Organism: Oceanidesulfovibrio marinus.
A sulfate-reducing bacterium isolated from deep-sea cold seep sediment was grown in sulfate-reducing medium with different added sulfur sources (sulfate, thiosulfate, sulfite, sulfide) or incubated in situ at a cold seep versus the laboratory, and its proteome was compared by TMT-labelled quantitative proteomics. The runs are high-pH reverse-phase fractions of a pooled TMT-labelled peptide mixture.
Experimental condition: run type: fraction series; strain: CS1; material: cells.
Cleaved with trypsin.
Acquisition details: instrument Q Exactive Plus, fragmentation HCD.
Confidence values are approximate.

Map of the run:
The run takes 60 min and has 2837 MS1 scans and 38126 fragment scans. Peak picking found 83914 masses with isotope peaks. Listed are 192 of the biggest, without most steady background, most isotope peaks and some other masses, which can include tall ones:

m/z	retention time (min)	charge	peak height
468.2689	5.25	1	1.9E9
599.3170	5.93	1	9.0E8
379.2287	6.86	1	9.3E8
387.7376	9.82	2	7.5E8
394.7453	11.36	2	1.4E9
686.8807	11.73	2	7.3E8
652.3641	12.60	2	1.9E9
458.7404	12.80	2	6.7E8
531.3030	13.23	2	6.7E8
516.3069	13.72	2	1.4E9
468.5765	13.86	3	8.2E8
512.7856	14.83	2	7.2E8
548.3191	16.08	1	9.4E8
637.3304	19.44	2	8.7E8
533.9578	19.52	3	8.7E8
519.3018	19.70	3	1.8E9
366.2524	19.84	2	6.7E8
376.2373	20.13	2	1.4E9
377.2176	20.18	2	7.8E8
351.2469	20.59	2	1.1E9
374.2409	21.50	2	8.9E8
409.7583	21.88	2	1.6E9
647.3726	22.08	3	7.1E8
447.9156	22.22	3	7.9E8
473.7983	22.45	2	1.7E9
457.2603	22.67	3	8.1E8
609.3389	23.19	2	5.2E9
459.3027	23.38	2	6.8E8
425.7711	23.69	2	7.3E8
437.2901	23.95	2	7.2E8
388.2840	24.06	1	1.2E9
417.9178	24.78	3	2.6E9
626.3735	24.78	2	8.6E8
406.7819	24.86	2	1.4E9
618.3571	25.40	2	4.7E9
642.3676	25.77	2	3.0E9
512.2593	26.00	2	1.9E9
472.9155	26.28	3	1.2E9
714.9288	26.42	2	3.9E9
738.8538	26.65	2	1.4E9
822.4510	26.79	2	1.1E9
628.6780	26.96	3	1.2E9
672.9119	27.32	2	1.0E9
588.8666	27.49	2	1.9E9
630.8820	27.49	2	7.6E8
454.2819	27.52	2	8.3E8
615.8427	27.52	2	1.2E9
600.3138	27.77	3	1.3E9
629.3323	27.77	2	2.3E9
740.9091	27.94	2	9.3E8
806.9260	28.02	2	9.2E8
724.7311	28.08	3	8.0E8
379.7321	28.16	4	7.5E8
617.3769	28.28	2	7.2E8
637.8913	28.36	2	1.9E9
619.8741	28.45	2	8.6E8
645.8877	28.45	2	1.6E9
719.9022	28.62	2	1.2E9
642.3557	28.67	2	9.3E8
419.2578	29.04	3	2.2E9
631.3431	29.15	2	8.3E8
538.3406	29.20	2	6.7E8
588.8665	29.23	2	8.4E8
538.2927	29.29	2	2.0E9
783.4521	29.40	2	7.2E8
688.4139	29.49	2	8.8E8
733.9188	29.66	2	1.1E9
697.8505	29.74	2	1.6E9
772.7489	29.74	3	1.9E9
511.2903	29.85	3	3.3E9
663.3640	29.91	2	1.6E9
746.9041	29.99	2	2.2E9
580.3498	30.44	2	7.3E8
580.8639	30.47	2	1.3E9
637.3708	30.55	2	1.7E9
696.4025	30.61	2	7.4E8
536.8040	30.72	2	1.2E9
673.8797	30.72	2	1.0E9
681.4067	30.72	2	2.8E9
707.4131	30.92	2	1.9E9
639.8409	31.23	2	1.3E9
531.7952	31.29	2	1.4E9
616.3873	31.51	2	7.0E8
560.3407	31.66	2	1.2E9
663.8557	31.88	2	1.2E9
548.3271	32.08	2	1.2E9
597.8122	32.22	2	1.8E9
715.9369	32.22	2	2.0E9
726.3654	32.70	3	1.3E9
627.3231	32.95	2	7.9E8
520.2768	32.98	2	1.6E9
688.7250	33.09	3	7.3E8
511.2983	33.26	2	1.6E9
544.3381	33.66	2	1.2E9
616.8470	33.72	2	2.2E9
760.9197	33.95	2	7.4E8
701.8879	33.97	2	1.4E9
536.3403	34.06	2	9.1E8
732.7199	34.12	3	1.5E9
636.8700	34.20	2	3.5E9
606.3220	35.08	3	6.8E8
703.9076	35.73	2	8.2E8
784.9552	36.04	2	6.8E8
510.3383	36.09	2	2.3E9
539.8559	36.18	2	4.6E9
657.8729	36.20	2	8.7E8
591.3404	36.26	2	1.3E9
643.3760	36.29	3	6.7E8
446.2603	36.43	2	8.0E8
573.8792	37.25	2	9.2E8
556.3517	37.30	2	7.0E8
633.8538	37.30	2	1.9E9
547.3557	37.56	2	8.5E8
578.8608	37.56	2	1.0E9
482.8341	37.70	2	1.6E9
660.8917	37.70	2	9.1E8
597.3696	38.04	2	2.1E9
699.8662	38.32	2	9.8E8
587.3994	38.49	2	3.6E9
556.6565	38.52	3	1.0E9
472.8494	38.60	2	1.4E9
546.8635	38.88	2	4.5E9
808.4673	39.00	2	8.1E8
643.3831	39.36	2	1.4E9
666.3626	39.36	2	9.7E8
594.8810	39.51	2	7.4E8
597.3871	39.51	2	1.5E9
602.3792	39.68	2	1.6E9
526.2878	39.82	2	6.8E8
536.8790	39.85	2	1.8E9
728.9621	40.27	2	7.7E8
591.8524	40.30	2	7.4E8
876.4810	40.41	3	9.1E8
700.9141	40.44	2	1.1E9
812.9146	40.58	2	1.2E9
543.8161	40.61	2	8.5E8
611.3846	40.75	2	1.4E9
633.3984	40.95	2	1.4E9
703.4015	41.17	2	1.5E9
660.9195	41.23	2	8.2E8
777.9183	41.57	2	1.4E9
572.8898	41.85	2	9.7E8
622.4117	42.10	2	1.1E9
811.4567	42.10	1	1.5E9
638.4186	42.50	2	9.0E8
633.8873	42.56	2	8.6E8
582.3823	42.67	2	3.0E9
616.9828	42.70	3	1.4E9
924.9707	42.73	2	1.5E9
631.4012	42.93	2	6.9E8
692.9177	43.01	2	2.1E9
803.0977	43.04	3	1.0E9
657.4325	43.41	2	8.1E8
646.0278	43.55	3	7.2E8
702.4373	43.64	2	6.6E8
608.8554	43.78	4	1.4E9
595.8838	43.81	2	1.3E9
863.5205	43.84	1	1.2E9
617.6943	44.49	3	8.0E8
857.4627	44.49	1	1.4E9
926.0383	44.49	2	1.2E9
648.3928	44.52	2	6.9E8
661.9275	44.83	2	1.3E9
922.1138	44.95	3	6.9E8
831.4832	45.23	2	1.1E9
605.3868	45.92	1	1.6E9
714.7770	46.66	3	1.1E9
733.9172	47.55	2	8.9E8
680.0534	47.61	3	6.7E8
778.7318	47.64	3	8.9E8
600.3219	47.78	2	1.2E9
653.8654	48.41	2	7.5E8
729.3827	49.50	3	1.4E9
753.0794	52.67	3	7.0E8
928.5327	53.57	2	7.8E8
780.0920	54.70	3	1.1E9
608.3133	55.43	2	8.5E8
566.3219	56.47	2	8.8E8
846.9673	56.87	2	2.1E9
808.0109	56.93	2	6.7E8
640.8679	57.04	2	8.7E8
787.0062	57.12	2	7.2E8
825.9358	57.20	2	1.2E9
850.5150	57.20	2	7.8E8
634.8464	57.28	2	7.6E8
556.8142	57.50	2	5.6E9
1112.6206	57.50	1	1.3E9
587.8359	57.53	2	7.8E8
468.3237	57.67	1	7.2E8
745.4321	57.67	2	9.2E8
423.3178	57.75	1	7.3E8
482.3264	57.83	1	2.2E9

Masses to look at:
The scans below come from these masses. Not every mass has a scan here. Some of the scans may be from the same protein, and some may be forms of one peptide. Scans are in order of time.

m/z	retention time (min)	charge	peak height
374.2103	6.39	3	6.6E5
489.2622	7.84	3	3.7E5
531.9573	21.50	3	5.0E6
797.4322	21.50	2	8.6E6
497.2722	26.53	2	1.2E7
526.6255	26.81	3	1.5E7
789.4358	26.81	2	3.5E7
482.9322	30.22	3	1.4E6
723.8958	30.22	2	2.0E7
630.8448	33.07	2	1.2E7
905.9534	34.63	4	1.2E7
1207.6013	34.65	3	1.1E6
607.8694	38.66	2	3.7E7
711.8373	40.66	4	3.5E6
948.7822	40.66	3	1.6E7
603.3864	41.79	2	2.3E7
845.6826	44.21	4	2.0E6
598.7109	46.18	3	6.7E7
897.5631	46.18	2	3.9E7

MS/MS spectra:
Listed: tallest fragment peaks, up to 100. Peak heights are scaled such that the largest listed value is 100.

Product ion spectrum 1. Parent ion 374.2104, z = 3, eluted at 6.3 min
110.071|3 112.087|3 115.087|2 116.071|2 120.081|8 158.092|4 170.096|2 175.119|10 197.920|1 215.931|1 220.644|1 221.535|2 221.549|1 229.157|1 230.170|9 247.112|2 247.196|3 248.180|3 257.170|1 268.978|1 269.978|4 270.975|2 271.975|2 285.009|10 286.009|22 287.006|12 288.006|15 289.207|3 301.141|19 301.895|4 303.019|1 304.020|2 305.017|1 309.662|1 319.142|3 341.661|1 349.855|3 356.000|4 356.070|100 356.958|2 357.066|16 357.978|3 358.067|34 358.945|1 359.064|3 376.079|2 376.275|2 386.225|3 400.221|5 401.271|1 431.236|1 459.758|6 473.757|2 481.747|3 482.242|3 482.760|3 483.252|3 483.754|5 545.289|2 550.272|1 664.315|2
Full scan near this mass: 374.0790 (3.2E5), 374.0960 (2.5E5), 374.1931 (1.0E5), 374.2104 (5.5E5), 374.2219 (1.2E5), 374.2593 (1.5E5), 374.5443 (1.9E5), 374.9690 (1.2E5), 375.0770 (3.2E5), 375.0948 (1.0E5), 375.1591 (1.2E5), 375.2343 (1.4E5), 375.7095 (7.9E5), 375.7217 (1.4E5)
Peak identities:
- 175.119: y1 +R
- 550.272: y6
- 664.315: y8 +GG
- 229.157: b2²⁺ +(+229.16)-GR(+14.02)
- 400.221: b8²⁺
- 473.757: b9²⁺ +F
- 158.092: y1-NH3
- 220.644: b2-NH3²⁺
- 112.087: imm. R-NH3
- 120.081: imm. F
- 230.170: cleaved tag
Best match: (+229.16)-GR(+14.02)GGGGGGFR (confidence 25%) or anything else (confidence 75%)
From: Keratin, type II cytoskeletal 2 epidermal (KRT2, P35908, Homo sapiens) (or a close relative), a common contaminant, if the peptide is right

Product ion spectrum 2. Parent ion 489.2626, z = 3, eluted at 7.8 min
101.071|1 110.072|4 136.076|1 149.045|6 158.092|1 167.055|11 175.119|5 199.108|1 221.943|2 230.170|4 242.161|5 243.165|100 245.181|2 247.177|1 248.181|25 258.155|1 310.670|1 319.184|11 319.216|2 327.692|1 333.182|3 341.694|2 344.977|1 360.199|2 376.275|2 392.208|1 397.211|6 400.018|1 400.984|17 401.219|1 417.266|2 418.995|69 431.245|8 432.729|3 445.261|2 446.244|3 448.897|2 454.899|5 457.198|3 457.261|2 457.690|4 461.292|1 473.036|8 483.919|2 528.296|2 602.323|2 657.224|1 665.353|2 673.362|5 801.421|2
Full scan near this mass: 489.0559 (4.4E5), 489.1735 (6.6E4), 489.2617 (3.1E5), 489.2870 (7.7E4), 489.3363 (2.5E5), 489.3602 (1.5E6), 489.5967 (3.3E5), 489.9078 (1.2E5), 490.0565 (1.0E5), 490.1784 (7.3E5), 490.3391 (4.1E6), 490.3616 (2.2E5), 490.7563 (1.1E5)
Peak identities:
- 175.119: y1 +R
- 360.199: y4 +GGA
- 602.323: y6 +IE
- 673.362: y7 +A
- 801.421: y8 +Q
- 431.245: b2 +(+229.16)-SN
- 528.296: b3 +P
- 665.353: b4 +H
- 333.182: b4²⁺
- 397.211: b5²⁺ +Q
- 432.729: b6²⁺ +A
- 158.092: y1-NH3
- 392.208: y8-H2O²⁺
- 101.071: imm. Q
- 110.072: imm. H
- 230.170: cleaved tag
Best match: (+229.16)-SNPHQAIEGGAR (confidence 90%)
From: Transglycosylase SLT domain-containing protein (E8L03_13615, A0ABX6NIC7)

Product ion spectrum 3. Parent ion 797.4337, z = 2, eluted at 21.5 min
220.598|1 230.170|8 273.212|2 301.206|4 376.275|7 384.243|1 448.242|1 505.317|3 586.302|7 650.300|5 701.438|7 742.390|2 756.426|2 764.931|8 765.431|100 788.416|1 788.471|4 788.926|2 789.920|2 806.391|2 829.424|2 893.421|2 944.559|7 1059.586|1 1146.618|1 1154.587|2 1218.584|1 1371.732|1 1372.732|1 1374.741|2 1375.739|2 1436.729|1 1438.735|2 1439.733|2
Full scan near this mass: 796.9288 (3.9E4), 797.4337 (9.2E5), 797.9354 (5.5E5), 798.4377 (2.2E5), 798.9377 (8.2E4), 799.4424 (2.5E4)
Peak identities:
- 376.275: y1 +K(+229.16)
- 505.317: y2 +E
- 701.438: y4 +PV
- 788.471: y5 +S
- 944.559: y7 +GV
- 1059.586: y8 +D
- 1146.618: y9 +S
- 301.206: b1 +(+229.16)-A
- 448.242: b2 +M(+15.99)
- 650.300: b4 +SD
- 806.391: b6 +GV
- 893.421: b7 +S
- 1218.584: b10 +PVE
- 384.243: b2-CH4SO
- 586.302: b4-CH4SO
- 742.390: b6-CH4SO
- 829.424: b7-CH4SO
- 1154.587: b10-CH4SO
- 273.212: a1
- 765.431: parent-CH4SO²⁺
- 230.170: cleaved tag
Best match: (+229.16)-AM(+15.99)SDGVSPVEK(+229.16) (confidence 99%)
From: pre-crRNA processing endonuclease (cas5c, A0ABX6NI09)

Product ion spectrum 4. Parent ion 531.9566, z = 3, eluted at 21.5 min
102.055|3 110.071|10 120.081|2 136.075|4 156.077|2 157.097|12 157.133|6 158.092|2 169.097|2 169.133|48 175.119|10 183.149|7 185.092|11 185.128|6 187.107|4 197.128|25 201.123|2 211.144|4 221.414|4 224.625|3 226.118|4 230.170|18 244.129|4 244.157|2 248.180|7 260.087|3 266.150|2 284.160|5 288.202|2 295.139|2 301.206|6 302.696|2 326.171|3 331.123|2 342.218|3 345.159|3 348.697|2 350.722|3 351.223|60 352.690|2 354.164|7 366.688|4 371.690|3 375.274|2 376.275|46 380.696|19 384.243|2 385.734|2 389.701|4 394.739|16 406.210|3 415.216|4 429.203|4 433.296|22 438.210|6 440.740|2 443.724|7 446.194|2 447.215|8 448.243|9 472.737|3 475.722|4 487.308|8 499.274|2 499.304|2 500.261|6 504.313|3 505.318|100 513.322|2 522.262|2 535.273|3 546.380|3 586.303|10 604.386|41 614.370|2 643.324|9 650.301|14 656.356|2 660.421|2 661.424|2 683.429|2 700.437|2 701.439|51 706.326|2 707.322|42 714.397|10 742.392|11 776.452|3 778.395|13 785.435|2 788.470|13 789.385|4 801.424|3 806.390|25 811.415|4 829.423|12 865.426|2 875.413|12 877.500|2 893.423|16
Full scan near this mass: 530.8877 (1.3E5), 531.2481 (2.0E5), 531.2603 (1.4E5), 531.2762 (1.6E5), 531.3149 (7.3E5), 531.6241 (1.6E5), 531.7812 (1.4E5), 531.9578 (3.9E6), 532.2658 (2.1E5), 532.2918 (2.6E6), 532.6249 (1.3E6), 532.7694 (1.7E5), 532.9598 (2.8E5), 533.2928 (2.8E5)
The same neutral mass as scan 3, in a different charge state and at about the same time. Recurring here: that scan's b2, b4, b6, b7, y1, y2, y4 and y5.
Peak identities:
- 376.275: y1 +K(+229.16)
- 505.318: y2 +E
- 604.386: y3 +V
- 302.696: y3²⁺
- 701.439: y4 +P
- 351.223: y4²⁺
- 788.470: y5 +S
- 394.739: y5²⁺
- 301.206: b1 +(+229.16)-A
- 448.243: b2 +M(+15.99)
- 535.273: b3 +S
- 650.301: b4 +D
- 707.322: b5 +G
- 806.390: b6 +V
- 893.423: b7 +S
- 487.308: y2-H2O
- 244.157: y2-H2O²⁺
- 683.429: y4-H2O
- 342.218: y4-H2O²⁺
- 385.734: y5-H2O²⁺
- 384.243: b2-CH4SO
- 586.303: b4-CH4SO
- 643.324: b5-CH4SO
- 742.392: b6-CH4SO
- 829.423: b7-CH4SO
- 875.413: b7-H2O
- 778.395: a6
- 865.426: a7
- 157.097: GV internal
- 169.097: VS-H2O internal
- 169.133: PV-CO internal
- 185.092: SP internal
- 187.107: VS internal
- 197.128: PV internal
- 226.118: GVS-H2O internal
- 244.129: GVS internal
- 260.087: SDG internal
- 266.150: VSP-H2O internal
- 284.160: VSP internal
- 326.171: PVE internal
- 102.055: imm. E
- 230.170: cleaved tag
Best match: (+229.16)-AM(+15.99)SDGVSPVEK(+229.16) (confidence 99%)
From: pre-crRNA processing endonuclease (cas5c, A0ABX6NI09)

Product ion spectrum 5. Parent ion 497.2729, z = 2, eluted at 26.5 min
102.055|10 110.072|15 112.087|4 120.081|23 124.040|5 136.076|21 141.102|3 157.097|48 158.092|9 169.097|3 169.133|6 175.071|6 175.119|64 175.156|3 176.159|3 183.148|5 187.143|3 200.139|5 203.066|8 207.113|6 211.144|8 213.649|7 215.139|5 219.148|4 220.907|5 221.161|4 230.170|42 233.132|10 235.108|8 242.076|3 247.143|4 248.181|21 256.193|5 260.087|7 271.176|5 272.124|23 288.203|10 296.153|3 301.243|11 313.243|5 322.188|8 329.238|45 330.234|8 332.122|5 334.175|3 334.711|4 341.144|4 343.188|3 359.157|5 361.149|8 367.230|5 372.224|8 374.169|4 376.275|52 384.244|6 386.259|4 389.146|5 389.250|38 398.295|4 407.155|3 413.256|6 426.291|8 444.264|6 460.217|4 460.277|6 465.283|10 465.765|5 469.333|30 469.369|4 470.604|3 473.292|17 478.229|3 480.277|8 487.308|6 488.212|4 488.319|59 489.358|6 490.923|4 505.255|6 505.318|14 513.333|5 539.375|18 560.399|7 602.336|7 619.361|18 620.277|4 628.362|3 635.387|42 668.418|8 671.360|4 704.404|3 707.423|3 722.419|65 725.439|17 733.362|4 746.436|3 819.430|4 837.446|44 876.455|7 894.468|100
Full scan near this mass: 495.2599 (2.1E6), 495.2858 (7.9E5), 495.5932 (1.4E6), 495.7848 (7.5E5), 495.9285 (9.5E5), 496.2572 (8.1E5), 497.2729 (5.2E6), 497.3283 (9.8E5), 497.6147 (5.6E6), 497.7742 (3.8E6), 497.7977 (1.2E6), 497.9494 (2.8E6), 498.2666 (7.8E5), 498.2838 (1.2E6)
Peak identities:
- 175.119: y1 +R
- 288.203: y2 +L
- 389.250: y3 +T
- 488.319: y4 +V
- 635.387: y5 +F
- 722.419: y6 +S
- 837.446: y7 +D
- 894.468: y8 +G
- 157.097: b2 +VG
- 272.124: b3 +D
- 359.157: b4 +S
- 819.430: b8
- 158.092: y1-NH3
- 271.176: y2-NH3
- 372.224: y3-NH3
- 704.404: y6-H2O
- 876.455: y8-H2O
- 341.144: b4-H2O
- 488.212: b5-H2O
- 175.071: DS-CO internal
- 187.143: TL-CO internal
- 203.066: DS internal
- 207.113: SF-CO internal
- 215.139: TL internal
- 219.148: FV-CO internal
- 235.108: SF internal
- 242.076: GDS-H2O internal
- 247.143: FV internal
- 260.087: GDS internal
- 334.175: SFV internal
- 407.155: GDSF internal
- 112.087: imm. R-NH3
- 120.081: imm. F
Best match: VGDSFVTLR (confidence 99%)
From: Ferrous iron transport protein A (E8L03_19560, A0ABX6NLQ5)

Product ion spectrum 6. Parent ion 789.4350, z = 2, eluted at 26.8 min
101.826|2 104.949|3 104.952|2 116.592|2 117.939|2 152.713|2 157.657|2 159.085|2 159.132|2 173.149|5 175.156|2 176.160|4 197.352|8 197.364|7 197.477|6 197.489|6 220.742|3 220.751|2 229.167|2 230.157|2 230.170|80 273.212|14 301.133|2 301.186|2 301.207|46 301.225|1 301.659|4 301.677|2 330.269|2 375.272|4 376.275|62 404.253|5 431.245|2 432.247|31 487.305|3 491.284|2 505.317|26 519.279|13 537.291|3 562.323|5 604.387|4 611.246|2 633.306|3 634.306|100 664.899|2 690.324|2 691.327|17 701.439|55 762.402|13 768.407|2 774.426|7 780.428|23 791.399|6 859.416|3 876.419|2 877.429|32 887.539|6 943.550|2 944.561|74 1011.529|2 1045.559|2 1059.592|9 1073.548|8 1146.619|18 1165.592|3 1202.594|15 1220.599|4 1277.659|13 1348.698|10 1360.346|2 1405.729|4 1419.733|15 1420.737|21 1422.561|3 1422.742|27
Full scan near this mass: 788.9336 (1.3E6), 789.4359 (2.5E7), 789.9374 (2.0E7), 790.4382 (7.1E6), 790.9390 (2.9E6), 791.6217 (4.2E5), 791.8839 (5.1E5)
Compared with scan 4, this peptide measures about 15.99 Da lighter. The peaks in common include scan 4's b1, y1, y2, y3 and y4. Shifted by that mass: scan 4's b2 to 432.247, b3 to 519.279, b4 to 634.306, b5 to 691.327, b7 to 877.429.
Peak identities:
- 376.275: y1 +K(+229.16)
- 505.317: y2 +E
- 604.387: y3 +V
- 701.439: y4 +P
- 887.539: y6 +VS
- 944.561: y7 +G
- 1059.592: y8 +D
- 1146.619: y9 +S
- 1277.659: y10 +M
- 301.207: b1 +(+229.16)-A
- 432.247: b2 +M
- 519.279: b3 +S
- 634.306: b4 +D
- 691.327: b5 +G
- 877.429: b7 +VS
- 1073.548: b9 +PV
- 1202.594: b10 +E
- 487.305: y2-H2O
- 859.416: b7-H2O
- 273.212: a1
- 404.253: a2
- 491.284: a3
- 1045.559: a9
- 780.428: parent-H2O²⁺
- 230.170: cleaved tag
Best match: (+229.16)-AMSDGVSPVEK(+229.16) (confidence 99%)
From: pre-crRNA processing endonuclease (cas5c, A0ABX6NI09)

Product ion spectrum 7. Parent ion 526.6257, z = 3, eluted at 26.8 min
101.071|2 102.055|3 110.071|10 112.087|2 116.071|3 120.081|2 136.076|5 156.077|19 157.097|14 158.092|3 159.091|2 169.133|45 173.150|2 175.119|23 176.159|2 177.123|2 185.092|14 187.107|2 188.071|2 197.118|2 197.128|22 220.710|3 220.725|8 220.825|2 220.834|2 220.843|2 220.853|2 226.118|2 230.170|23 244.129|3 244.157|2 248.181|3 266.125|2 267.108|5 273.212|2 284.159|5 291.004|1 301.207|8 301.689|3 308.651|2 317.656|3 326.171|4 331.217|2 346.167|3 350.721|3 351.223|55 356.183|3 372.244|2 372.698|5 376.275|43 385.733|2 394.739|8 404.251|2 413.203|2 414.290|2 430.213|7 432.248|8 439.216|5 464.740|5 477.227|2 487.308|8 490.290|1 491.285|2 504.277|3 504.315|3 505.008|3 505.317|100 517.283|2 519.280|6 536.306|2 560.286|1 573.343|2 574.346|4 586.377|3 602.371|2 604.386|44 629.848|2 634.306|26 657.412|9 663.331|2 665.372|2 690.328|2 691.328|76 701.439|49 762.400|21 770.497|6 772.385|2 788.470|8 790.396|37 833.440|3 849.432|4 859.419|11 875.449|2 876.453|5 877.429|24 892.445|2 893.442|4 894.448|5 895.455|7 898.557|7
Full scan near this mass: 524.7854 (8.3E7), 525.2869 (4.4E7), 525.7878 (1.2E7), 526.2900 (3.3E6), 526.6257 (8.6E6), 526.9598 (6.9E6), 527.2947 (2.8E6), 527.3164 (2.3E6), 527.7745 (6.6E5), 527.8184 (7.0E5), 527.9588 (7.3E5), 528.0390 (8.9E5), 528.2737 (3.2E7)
The same neutral mass as scan 6, at another charge and at about the same time. Shared peaks include that scan's b3, b4, b5, b7, y1, y2, y3 and y4.
Peak identities:
- 376.275: y1 +K(+229.16)
- 505.317: y2 +E
- 604.386: y3 +V
- 701.439: y4 +P
- 351.223: y4²⁺
- 788.470: y5 +S
- 394.739: y5²⁺
- 301.207: b1 +(+229.16)-A
- 432.248: b2 +M
- 519.280: b3 +S
- 634.306: b4 +D
- 691.328: b5 +G
- 790.396: b6 +V
- 877.429: b7 +S
- 487.308: y2-H2O
- 244.157: y2-H2O²⁺
- 586.377: y3-H2O
- 385.733: y5-H2O²⁺
- 772.385: b6-H2O
- 859.419: b7-H2O
- 273.212: a1
- 404.251: a2
- 491.285: a3
- 663.331: a5
- 762.400: a6
- 849.432: a7
- 157.097: GV internal
- 169.133: PV-CO internal
- 185.092: SP internal
- 187.107: VS internal
- 197.128: PV internal
- 226.118: GVS-H2O internal
- 244.129: GVS internal
- 284.159: VSP internal
- 326.171: PVE internal
- 413.203: SPVE internal
- 102.055: imm. E
- 230.170: cleaved tag
Best match: (+229.16)-AMSDGVSPVEK(+229.16) (confidence 99%)
From: pre-crRNA processing endonuclease (cas5c, A0ABX6NI09)

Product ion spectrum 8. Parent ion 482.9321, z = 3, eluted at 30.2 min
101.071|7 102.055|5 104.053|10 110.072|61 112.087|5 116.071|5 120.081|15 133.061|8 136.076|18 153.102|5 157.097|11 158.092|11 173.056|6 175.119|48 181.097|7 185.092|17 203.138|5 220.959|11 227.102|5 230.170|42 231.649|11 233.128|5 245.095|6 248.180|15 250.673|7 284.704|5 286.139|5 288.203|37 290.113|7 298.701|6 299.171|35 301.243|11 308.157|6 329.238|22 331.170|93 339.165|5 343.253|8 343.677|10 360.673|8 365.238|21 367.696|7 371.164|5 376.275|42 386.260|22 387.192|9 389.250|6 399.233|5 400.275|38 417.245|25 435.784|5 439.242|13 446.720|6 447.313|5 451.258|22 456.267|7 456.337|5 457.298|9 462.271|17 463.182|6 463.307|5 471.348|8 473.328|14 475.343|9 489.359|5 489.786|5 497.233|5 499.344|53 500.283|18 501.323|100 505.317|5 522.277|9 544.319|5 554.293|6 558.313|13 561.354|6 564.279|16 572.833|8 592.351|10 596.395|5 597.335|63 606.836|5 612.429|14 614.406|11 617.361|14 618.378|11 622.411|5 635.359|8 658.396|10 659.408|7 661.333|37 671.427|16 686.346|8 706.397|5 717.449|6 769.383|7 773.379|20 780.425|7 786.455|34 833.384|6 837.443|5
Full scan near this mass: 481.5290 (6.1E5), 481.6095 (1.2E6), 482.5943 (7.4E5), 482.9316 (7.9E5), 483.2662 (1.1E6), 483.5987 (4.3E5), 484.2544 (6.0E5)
Peak identities:
- 175.119: y1 +R
- 288.203: y2 +I
- 417.245: y3 +E
- 564.279: y4 +M(+15.99)
- 661.333: y5 +P
- 331.170: y5²⁺
- 833.384: y7 +GD
- 329.238: b1 +(+229.16)-V
- 400.275: b2 +A
- 501.323: b3 +T
- 614.406: b4 +L
- 671.427: b5 +G
- 786.455: b6 +D
- 158.092: y1-NH3
- 399.233: y3-H2O
- 500.283: y4-CH4SO
- 597.335: y5-CH4SO
- 299.171: y5-CH4SO²⁺
- 769.383: y7-CH4SO
- 596.395: b4-H2O
- 301.243: a1
- 473.328: a3
- 286.139: LGD internal
- 102.055: imm. E
- 104.053: imm. M
- 112.087: imm. R-NH3
- 230.170: cleaved tag
Best match: (+229.16)-VATLGDPM(+15.99)EIR (confidence 99%)
From: Ferrous iron transport protein A (E8L03_19560, A0ABX6NLQ5)

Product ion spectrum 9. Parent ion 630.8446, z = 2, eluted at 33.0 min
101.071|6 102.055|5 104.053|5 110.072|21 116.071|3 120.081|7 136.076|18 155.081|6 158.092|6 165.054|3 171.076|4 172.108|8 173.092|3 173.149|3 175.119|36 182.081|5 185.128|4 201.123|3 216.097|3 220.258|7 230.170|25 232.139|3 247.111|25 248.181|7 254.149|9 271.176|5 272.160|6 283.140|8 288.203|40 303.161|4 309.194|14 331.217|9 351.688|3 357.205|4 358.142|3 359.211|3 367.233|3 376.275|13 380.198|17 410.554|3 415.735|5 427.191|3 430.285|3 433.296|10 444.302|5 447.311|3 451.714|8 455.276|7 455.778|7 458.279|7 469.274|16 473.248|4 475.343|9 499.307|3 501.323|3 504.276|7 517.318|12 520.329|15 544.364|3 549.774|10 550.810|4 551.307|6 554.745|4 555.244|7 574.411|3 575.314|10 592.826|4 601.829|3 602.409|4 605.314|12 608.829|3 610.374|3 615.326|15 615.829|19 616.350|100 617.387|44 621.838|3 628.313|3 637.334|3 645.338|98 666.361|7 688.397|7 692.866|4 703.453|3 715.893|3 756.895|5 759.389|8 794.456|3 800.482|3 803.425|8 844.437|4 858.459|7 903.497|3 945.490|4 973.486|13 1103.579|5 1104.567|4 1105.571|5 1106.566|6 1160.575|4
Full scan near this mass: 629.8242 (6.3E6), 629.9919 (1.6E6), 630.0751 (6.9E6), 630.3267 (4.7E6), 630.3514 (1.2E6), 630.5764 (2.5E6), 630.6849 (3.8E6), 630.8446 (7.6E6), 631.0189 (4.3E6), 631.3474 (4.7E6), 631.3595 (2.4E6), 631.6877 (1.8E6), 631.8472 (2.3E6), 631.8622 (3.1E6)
Peak identities:
- 175.119: y1 +R
- 288.203: y2 +I
- 645.338: y5 +PME
- 331.217: b1 +(+229.16)-T
- 444.302: b2 +L
- 501.323: b3 +G
- 616.350: b4 +D
- 844.437: b6 +PM
- 973.486: b7 +E
- 158.092: y1-NH3
- 271.176: y2-NH3
- 628.313: y5-NH3
- 945.490: a7
- 621.838: parent-H2O²⁺
- 358.142: PME internal
- 102.055: imm. E
- 104.053: imm. M
- 230.170: cleaved tag
Best match: (+229.16)-TLGDPMEIR (confidence 99%)
From: Ferrous iron transport protein A (E8L03_19560, A0ABX6NLQ5)

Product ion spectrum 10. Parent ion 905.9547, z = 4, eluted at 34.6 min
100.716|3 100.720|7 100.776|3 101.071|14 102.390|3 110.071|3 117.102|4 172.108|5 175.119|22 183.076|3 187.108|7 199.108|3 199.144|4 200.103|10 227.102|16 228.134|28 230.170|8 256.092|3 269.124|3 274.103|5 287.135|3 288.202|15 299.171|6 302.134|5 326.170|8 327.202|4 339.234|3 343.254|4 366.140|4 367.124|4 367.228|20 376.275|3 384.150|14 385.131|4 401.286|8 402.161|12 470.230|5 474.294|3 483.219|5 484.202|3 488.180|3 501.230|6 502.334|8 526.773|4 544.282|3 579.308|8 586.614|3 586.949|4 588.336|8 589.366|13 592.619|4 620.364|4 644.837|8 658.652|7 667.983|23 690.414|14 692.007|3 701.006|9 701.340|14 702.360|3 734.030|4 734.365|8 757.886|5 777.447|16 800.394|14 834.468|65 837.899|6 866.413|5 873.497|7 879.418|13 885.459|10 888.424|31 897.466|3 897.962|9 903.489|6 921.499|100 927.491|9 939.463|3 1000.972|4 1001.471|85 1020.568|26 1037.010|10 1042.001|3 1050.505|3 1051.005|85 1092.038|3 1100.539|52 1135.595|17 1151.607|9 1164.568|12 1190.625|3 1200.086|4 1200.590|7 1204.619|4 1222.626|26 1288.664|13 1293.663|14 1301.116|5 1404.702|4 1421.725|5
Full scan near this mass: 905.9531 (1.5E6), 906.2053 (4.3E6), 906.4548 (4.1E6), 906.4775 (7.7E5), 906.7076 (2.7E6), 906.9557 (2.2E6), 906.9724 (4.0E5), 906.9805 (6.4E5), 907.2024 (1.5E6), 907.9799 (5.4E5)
Peak identities:
- 175.119: y1 +R
- 288.202: y2 +I
- 401.286: y3 +I
- 502.334: y4 +T
- 589.366: y5 +S
- 690.414: y6 +T
- 777.447: y7 +S
- 834.468: y8 +G
- 921.499: y9 +S
- 1020.568: y10 +V
- 1135.595: y11 +D
- 1222.626: y12 +S
- 1293.663: y13 +A
- 1421.725: y14 +Q
- 367.228: b1 +(+229.16)-H
- 579.308: b3 +PD
- 939.463: b6 +C(+57.02)TV
- 470.230: b6²⁺
- 526.773: b7²⁺ +I
- 1151.607: b8 +V
- 1288.664: b9 +H
- 644.837: b9²⁺
- 757.886: b11²⁺ +PE
- 837.899: b12²⁺ +C(+57.02)
- 888.424: b13²⁺ +T
- 592.619: b13³⁺
- 1001.471: b15²⁺ +PE
- 667.983: b15³⁺
- 1051.005: b16²⁺ +V
- 701.006: b16³⁺
- 1100.539: b17²⁺ +V
- 734.030: b17³⁺
- 1164.568: b18²⁺ +Q
- 1200.086: b19²⁺ +A
- 800.394: b19³⁺
- 1301.116: b21²⁺ +SD
- 903.489: y9-H2O
- 1204.619: y12-H2O
- 1404.702: y14-NH3
- 702.360: y14-H2O²⁺
- 879.418: b13-H2O²⁺
- 1042.001: b16-H2O²⁺
- 339.234: a1
- 172.108: QA-CO internal
- 187.108: VS internal
- 199.108: TP internal
- 199.144: VV internal
- 200.103: QA internal
- 227.102: PE internal
- 228.134: VQ internal
- 256.092: ASD-H2O internal
- 269.124: QAS-H2O internal
- 274.103: ASD internal
- 287.135: QAS internal
- 299.171: VQA internal
- 302.134: SDV internal
- 326.170: PEV internal
- 327.202: VVQ internal
- 402.161: QASD internal
- 488.180: PEC(+57.02)T internal
- 101.071: imm. Q
- 110.071: imm. H
- 230.170: cleaved tag
- 701.340: b16³⁺ iso1
- 734.365: b17³⁺ iso1
- 1200.590: b19²⁺ iso1
Best match: (+229.16)-HPDC(+57.02)TVIVHPEC(+57.02)TPEVVQASDVSGSTSTIIR (confidence 99%)
From: quinolinate synthase (DQK91_05575, A0A6P1ZJ89)
Probably co-isolated: (+229.16)-LMNPQNPPFPQGSR (2+, m/z 906.48): b2 474.294, y5 544.282, b3 588.336, y8 885.459, b6 927.491

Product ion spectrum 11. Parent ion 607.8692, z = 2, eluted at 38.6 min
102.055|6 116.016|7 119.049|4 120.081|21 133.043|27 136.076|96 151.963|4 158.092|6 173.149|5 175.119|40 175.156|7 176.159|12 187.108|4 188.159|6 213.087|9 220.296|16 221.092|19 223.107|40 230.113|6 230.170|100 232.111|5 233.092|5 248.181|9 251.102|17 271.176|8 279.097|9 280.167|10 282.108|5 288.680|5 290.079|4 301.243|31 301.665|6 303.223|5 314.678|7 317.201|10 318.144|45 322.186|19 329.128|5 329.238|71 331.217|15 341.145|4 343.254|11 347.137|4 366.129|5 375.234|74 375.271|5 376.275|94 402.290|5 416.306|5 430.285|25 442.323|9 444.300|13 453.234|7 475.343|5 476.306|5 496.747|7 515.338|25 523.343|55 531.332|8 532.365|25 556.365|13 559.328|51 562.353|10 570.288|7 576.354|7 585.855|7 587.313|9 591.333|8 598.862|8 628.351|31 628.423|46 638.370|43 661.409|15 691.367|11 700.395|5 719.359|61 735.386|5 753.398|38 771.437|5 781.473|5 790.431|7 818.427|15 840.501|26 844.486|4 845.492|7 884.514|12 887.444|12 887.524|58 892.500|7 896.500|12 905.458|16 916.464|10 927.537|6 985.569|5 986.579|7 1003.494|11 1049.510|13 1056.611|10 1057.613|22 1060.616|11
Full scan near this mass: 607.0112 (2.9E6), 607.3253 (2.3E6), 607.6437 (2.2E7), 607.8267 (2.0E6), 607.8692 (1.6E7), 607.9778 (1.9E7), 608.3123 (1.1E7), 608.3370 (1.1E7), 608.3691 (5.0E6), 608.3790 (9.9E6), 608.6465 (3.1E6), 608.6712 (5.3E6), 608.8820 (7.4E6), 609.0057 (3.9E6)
Peak identities:
- 175.119: y1 +R
- 375.234: y3 +SL
- 587.313: y5 +PD
- 700.395: y6 +L
- 771.437: y7 +A
- 884.514: y8 +L
- 331.217: b1 +(+229.16)-T
- 444.300: b2 +L
- 515.338: b3 +A
- 628.423: b4 +L
- 840.501: b6 +PD
- 927.537: b7 +S
- 158.092: y1-NH3
- 271.176: y2-NH3
- 570.288: y5-NH3
- 303.223: a1
- 416.306: a2
- 598.862: parent-H2O²⁺
- 230.170: cleaved tag
Best match: (+229.16)-TLALPDSLR (confidence 99%)
From: quinolinate synthase (DQK91_05575, A0A6P1ZJ89)

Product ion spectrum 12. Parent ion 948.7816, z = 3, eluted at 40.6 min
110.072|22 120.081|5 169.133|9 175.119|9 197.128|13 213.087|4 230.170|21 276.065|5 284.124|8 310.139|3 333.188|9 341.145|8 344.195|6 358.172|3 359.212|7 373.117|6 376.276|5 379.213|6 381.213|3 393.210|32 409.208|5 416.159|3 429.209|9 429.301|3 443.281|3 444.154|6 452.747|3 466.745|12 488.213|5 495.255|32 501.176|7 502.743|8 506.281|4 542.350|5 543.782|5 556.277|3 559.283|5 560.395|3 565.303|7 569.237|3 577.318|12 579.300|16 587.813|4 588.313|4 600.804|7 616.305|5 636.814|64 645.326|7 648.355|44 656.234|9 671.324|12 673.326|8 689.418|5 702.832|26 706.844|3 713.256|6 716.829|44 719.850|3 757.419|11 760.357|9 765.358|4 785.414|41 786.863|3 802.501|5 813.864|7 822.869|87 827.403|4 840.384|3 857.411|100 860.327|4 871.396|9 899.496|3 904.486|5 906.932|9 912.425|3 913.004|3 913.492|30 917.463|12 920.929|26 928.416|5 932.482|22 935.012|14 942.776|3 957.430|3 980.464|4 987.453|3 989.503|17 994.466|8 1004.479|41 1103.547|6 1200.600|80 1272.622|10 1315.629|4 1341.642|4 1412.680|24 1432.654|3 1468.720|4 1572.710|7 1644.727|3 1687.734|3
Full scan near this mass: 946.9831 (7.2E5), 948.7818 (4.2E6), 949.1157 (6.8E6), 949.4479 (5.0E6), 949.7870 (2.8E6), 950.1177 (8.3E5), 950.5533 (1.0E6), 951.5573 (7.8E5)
Peak identities:
- 175.119: y1 +R
- 333.188: y3 +SA
- 559.283: y5 +PE
- 616.305: y6 +G
- 673.326: y7 +G
- 760.357: y8 +S
- 857.411: y9 +P
- 429.209: y9²⁺
- 1004.479: y10 +F
- 502.743: y10²⁺
- 1103.547: y11 +V
- 1200.600: y12 +P
- 600.804: y12²⁺
- 1315.629: y13 +D
- 1412.680: y14 +P
- 706.844: y14²⁺
- 1572.710: y15 +C(+57.02)
- 786.863: y15²⁺
- 1687.734: y16 +D
- 928.416: y18²⁺ +PA
- 359.212: b1 +(+229.16)-E
- 506.281: b2 +F
- 577.318: b3 +A
- 648.355: b4 +A
- 785.414: b5 +H
- 393.210: b5²⁺
- 932.482: b6 +F
- 466.745: b6²⁺
- 989.503: b7 +G
- 495.255: b7²⁺
- 543.782: b8²⁺ +P
- 579.300: b9²⁺ +A
- 1272.622: b10 +D
- 636.814: b10²⁺
- 1432.654: b11 +C(+57.02)
- 716.829: b11²⁺
- 765.358: b12²⁺ +P
- 1644.727: b13 +D
- 822.869: b13²⁺
- 871.396: b14²⁺ +P
- 920.929: b15²⁺ +V
- 994.466: b16²⁺ +F
- 840.384: y9-NH3
- 987.453: y10-NH3
- 813.864: b13-H2O²⁺
- 757.419: a5
- 904.486: a6
- 942.776: parent-H2O³⁺
- 169.133: PV-CO internal
- 197.128: PV internal
- 213.087: PD internal
- 276.065: DC(+57.02) internal
- 284.124: PAD internal
- 310.139: PDP internal
- 341.145: GPAD internal
- 344.195: PVF internal
- 373.117: DC(+57.02)P internal
- 409.208: PDPV internal
- 444.154: PADC(+57.02) internal
- 556.277: PDPVF internal
- 656.234: PADC(+57.02)PD internal
- 110.072: imm. H
- 120.081: imm. F
- 230.170: cleaved tag
Best match: (+229.16)-EFAAHFGPADC(+57.02)PDPVFPSGGPESAR (confidence 99%)
From: pre-crRNA processing endonuclease (cas5c, A0ABX6NI09)

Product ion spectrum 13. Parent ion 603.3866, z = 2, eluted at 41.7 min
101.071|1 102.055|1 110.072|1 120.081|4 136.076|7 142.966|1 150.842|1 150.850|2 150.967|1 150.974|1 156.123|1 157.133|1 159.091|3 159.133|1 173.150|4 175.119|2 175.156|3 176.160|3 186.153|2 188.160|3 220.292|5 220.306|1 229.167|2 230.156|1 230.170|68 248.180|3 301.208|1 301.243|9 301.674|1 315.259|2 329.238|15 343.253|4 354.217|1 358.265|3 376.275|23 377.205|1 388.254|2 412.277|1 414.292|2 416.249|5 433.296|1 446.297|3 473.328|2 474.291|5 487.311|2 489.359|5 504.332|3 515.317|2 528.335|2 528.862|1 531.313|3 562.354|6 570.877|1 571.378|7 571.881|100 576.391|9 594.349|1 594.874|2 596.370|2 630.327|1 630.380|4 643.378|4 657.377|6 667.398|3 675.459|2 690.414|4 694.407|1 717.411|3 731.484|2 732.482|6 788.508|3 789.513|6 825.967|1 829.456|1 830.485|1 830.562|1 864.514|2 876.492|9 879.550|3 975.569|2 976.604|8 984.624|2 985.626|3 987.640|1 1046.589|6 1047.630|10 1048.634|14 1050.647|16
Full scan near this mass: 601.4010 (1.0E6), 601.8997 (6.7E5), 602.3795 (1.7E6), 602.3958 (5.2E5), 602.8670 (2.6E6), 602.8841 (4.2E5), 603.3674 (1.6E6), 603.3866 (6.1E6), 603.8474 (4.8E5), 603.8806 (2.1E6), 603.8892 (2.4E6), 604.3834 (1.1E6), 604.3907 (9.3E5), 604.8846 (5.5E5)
Peak identities:
- 376.275: y1 +K(+229.16)
- 489.359: y2 +L
- 576.391: y3 +S
- 675.459: y4 +V
- 732.482: y5 +G
- 879.550: y6 +F
- 474.291: b2 +(+229.16)-PF
- 531.313: b3 +G
- 630.380: b4 +V
- 717.411: b5 +S
- 358.265: y1-H2O
- 446.297: a2
- 594.874: parent-NH3²⁺
- 120.081: imm. F
- 230.170: cleaved tag
Best match: (+229.16)-PFGVSLK(+229.16) (confidence 99%)
From: pre-crRNA processing endonuclease (cas5c, A0ABX6NI09)

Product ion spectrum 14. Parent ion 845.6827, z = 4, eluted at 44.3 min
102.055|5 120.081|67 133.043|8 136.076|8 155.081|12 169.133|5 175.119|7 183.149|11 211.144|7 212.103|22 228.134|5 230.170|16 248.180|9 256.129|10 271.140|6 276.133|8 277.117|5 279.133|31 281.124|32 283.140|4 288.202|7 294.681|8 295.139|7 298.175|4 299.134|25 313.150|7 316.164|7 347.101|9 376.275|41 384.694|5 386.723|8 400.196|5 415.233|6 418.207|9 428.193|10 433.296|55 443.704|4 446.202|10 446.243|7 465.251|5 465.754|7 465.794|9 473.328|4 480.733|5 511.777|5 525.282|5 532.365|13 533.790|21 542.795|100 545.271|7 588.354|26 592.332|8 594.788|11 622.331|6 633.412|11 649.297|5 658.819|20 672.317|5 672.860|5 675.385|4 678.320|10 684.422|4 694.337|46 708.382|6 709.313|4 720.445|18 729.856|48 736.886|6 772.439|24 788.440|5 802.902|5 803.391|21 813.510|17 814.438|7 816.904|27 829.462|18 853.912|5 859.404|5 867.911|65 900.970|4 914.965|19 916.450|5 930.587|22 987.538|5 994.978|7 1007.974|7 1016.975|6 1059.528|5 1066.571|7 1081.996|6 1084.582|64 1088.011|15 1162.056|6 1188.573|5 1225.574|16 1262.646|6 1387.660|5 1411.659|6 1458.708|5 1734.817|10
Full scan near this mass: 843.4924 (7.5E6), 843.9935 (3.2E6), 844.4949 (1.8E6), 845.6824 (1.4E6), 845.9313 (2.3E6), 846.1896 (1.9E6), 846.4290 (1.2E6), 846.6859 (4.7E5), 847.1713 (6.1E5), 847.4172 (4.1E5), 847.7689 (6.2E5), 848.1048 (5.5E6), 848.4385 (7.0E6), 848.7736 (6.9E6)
Peak identities:
- 376.275: y1 +K(+229.16)
- 433.296: y2 +G
- 532.365: y3 +V
- 633.412: y4 +T
- 720.445: y5 +S
- 930.587: y7 +PL
- 465.794: y7²⁺
- 622.331: b9²⁺
- 672.860: b10²⁺ +T
- 708.382: b11²⁺ +A
- 736.886: b12²⁺ +G
- 816.904: b13²⁺ +C(+57.02)
- 914.965: b15²⁺ +PV
- 994.978: b16²⁺ +C(+57.02)
- 1088.011: b18²⁺ +GE
- 1225.574: b20²⁺ +FQ
- 256.129: SPA internal
- 298.175: LSP internal
- 347.101: C(+57.02)GE internal
- 102.055: imm. E
- 120.081: imm. F
- 133.043: imm. C(cam)
- 230.170: cleaved tag
Best match: (+229.16)-RC(+57.02)SILSPAETAGC(+57.02)PVC(+57.02)GEFQPLSTVGK(+229.16) (confidence 90%)
From: Ferrous iron transport protein A (E8L03_19560, A0ABX6NLQ5)

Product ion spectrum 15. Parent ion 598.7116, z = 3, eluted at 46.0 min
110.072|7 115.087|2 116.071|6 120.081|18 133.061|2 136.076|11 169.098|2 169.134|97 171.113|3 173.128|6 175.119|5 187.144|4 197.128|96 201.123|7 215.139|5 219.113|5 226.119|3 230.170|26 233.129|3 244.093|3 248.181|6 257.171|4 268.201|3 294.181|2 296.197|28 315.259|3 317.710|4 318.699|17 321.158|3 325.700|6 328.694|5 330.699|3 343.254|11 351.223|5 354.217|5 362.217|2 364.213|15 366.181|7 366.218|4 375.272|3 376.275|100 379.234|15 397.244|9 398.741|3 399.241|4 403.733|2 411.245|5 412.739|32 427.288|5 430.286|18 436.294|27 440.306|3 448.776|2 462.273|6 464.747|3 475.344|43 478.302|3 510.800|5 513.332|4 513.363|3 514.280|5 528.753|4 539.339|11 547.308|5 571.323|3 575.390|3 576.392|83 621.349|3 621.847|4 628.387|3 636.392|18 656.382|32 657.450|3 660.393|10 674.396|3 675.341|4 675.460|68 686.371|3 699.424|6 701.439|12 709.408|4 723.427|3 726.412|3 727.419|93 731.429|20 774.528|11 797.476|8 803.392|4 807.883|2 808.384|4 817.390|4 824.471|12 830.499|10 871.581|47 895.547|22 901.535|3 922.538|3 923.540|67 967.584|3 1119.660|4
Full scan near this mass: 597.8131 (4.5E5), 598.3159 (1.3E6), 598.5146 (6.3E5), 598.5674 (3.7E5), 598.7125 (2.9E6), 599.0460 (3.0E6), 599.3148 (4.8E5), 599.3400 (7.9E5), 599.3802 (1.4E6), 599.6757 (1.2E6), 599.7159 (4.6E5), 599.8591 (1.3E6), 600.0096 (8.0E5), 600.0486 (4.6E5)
Peak identities:
- 376.275: y1 +K(+229.16)
- 475.344: y2 +V
- 576.392: y3 +T
- 675.460: y4 +V
- 774.528: y5 +V
- 871.581: y6 +P
- 436.294: y6²⁺
- 343.254: b1 +(+229.16)-I
- 430.286: b2 +S
- 656.382: b4 +PE
- 727.419: b5 +A
- 824.471: b6 +P
- 923.540: b7 +V
- 1119.660: b9 +PV
- 657.450: y4-H2O
- 427.288: y6-H2O²⁺
- 709.408: b5-H2O
- 315.259: a1
- 628.387: a4
- 699.424: a5
- 895.547: a7
- 169.098: AP internal
- 169.134: PV-CO internal
- 173.128: VT-CO internal
- 197.128: PV internal
- 201.123: VT internal
- 294.181: PVP internal
- 296.197: VPV internal
- 397.244: PVVT internal
- 230.170: cleaved tag
Best match: (+229.16)-ISPEAPVPVVTVK(+229.16) (confidence 99%)
From: D-glycero-beta-D-manno-heptose-7-phosphate kinase (rfaE1, A0ABX6NK64)

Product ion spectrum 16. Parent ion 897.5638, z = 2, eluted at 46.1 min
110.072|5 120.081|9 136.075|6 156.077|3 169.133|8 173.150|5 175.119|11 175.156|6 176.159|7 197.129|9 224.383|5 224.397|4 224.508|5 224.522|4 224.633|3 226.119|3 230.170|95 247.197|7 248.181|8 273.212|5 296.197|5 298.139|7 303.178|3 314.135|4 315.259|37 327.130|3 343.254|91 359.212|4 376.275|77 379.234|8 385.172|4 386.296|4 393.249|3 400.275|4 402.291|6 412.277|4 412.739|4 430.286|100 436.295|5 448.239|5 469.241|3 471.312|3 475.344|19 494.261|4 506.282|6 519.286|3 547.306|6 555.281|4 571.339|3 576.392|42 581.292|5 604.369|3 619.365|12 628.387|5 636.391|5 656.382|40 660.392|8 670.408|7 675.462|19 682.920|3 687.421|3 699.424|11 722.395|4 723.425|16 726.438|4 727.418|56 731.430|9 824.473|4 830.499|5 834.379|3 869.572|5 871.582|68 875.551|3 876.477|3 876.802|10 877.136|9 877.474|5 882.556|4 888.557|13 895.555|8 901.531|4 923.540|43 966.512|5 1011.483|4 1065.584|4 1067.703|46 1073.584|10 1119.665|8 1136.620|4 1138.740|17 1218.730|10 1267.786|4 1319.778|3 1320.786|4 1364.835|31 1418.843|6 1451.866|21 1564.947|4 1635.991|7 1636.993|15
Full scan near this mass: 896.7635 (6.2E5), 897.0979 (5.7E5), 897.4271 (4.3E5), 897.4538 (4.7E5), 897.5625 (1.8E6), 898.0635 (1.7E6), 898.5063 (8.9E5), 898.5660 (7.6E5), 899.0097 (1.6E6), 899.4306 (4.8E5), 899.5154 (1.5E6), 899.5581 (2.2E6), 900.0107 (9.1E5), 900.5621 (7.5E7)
The same neutral mass as scan 15, in a different charge state and at about the same time. Recurring here: that scan's b7, b9, y1, y2, y3, y4, y6 and y6²⁺.
Peak identities:
- 376.275: y1 +K(+229.16)
- 475.344: y2 +V
- 576.392: y3 +T
- 675.462: y4 +V
- 871.582: y6 +PV
- 436.295: y6²⁺
- 1067.703: y8 +PV
- 1138.740: y9 +A
- 1267.786: y10 +E
- 1364.835: y11 +P
- 682.920: y11²⁺
- 1451.866: y12 +S
- 726.438: y12²⁺
- 343.254: b1 +(+229.16)-I
- 430.286: b2 +S
- 656.382: b4 +PE
- 727.418: b5 +A
- 824.473: b6 +P
- 923.540: b7 +V
- 1119.665: b9 +PV
- 1218.730: b10 +V
- 1319.778: b11 +T
- 1418.843: b12 +V
- 412.277: b2-H2O
- 315.259: a1
- 402.291: a2
- 628.387: a4
- 699.424: a5
- 888.557: parent-H2O²⁺
- 169.133: PV-CO internal
- 197.129: PV internal
- 296.197: VPV internal
- 298.139: PEA internal
- 314.135: SPE internal
- 385.172: SPEA internal
- 393.249: PVPV internal
- 494.261: PEAPV internal
- 230.170: cleaved tag
- 1320.786: b11 iso1
Best match: (+229.16)-ISPEAPVPVVTVK(+229.16) (confidence 99%)
From: D-glycero-beta-D-manno-heptose-7-phosphate kinase (rfaE1, A0ABX6NK64)

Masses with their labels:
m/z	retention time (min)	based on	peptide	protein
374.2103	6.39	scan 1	(+229.16)-GR(+14.02)GGGGGGFR (only a guess)	KRT2 of Homo sapiens (or a close relative), a contaminant, if the peptide is right
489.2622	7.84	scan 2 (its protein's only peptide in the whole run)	(+229.16)-SNPHQAIEGGAR	Transglycosylase SLT domain-containing protein (A0ABX6NIC7) (rests on one peptide)
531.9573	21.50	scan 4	(+229.16)-AM(+15.99)SDGVSPVEK(+229.16)	cas5c
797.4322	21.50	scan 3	(+229.16)-AM(+15.99)SDGVSPVEK(+229.16)	cas5c
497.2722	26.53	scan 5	VGDSFVTLR	Ferrous iron transport protein A (A0ABX6NLQ5)
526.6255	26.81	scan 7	(+229.16)-AMSDGVSPVEK(+229.16)	cas5c
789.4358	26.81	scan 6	(+229.16)-AMSDGVSPVEK(+229.16)	cas5c
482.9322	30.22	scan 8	(+229.16)-VATLGDPM(+15.99)EIR	Ferrous iron transport protein A (A0ABX6NLQ5)
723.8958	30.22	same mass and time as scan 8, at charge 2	(+229.16)-VATLGDPM(+15.99)EIR	Ferrous iron transport protein A (A0ABX6NLQ5)
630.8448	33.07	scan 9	(+229.16)-TLGDPMEIR	Ferrous iron transport protein A (A0ABX6NLQ5)
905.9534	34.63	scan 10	(+229.16)-HPDC(+57.02)TVIVHPEC(+57.02)TPEVVQASDVSGSTSTIIR	quinolinate synthase (A0A6P1ZJ89)
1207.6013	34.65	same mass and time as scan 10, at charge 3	(+229.16)-HPDC(+57.02)TVIVHPEC(+57.02)TPEVVQASDVSGSTSTIIR	quinolinate synthase (A0A6P1ZJ89)
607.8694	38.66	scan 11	(+229.16)-TLALPDSLR	quinolinate synthase (A0A6P1ZJ89)
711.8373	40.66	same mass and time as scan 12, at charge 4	(+229.16)-EFAAHFGPADC(+57.02)PDPVFPSGGPESAR	cas5c
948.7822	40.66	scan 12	(+229.16)-EFAAHFGPADC(+57.02)PDPVFPSGGPESAR	cas5c
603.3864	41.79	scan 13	(+229.16)-PFGVSLK(+229.16)	cas5c
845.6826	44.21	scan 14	(+229.16)-RC(+57.02)SILSPAETAGC(+57.02)PVC(+57.02)GEFQPLSTVGK(+229.16)	Ferrous iron transport protein A (A0ABX6NLQ5)
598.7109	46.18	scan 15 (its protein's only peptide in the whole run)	(+229.16)-ISPEAPVPVVTVK(+229.16)	rfaE1 (rests on one peptide)
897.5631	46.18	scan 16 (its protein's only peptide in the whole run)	(+229.16)-ISPEAPVPVVTVK(+229.16)	rfaE1 (rests on one peptide)

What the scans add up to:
- Scans 3, 4, 6, 7, 12 and 13: 3 peptides of pre-crRNA processing endonuclease (cas5c, A0ABX6NI09). These scans cover residues 2-8, 84-94 and 155-179 of its 227 residues.
- Scans 5, 8, 9 and 14: 4 peptides of Ferrous iron transport protein A (E8L03_19560, A0ABX6NLQ5). These scans cover residues 13-39 and 74-93 of its 105 residues.
- Scans 10 and 11: 2 peptides of quinolinate synthase (DQK91_05575, A0A6P1ZJ89). These scans cover residues 170-178 and 226-256 of its 352 residues.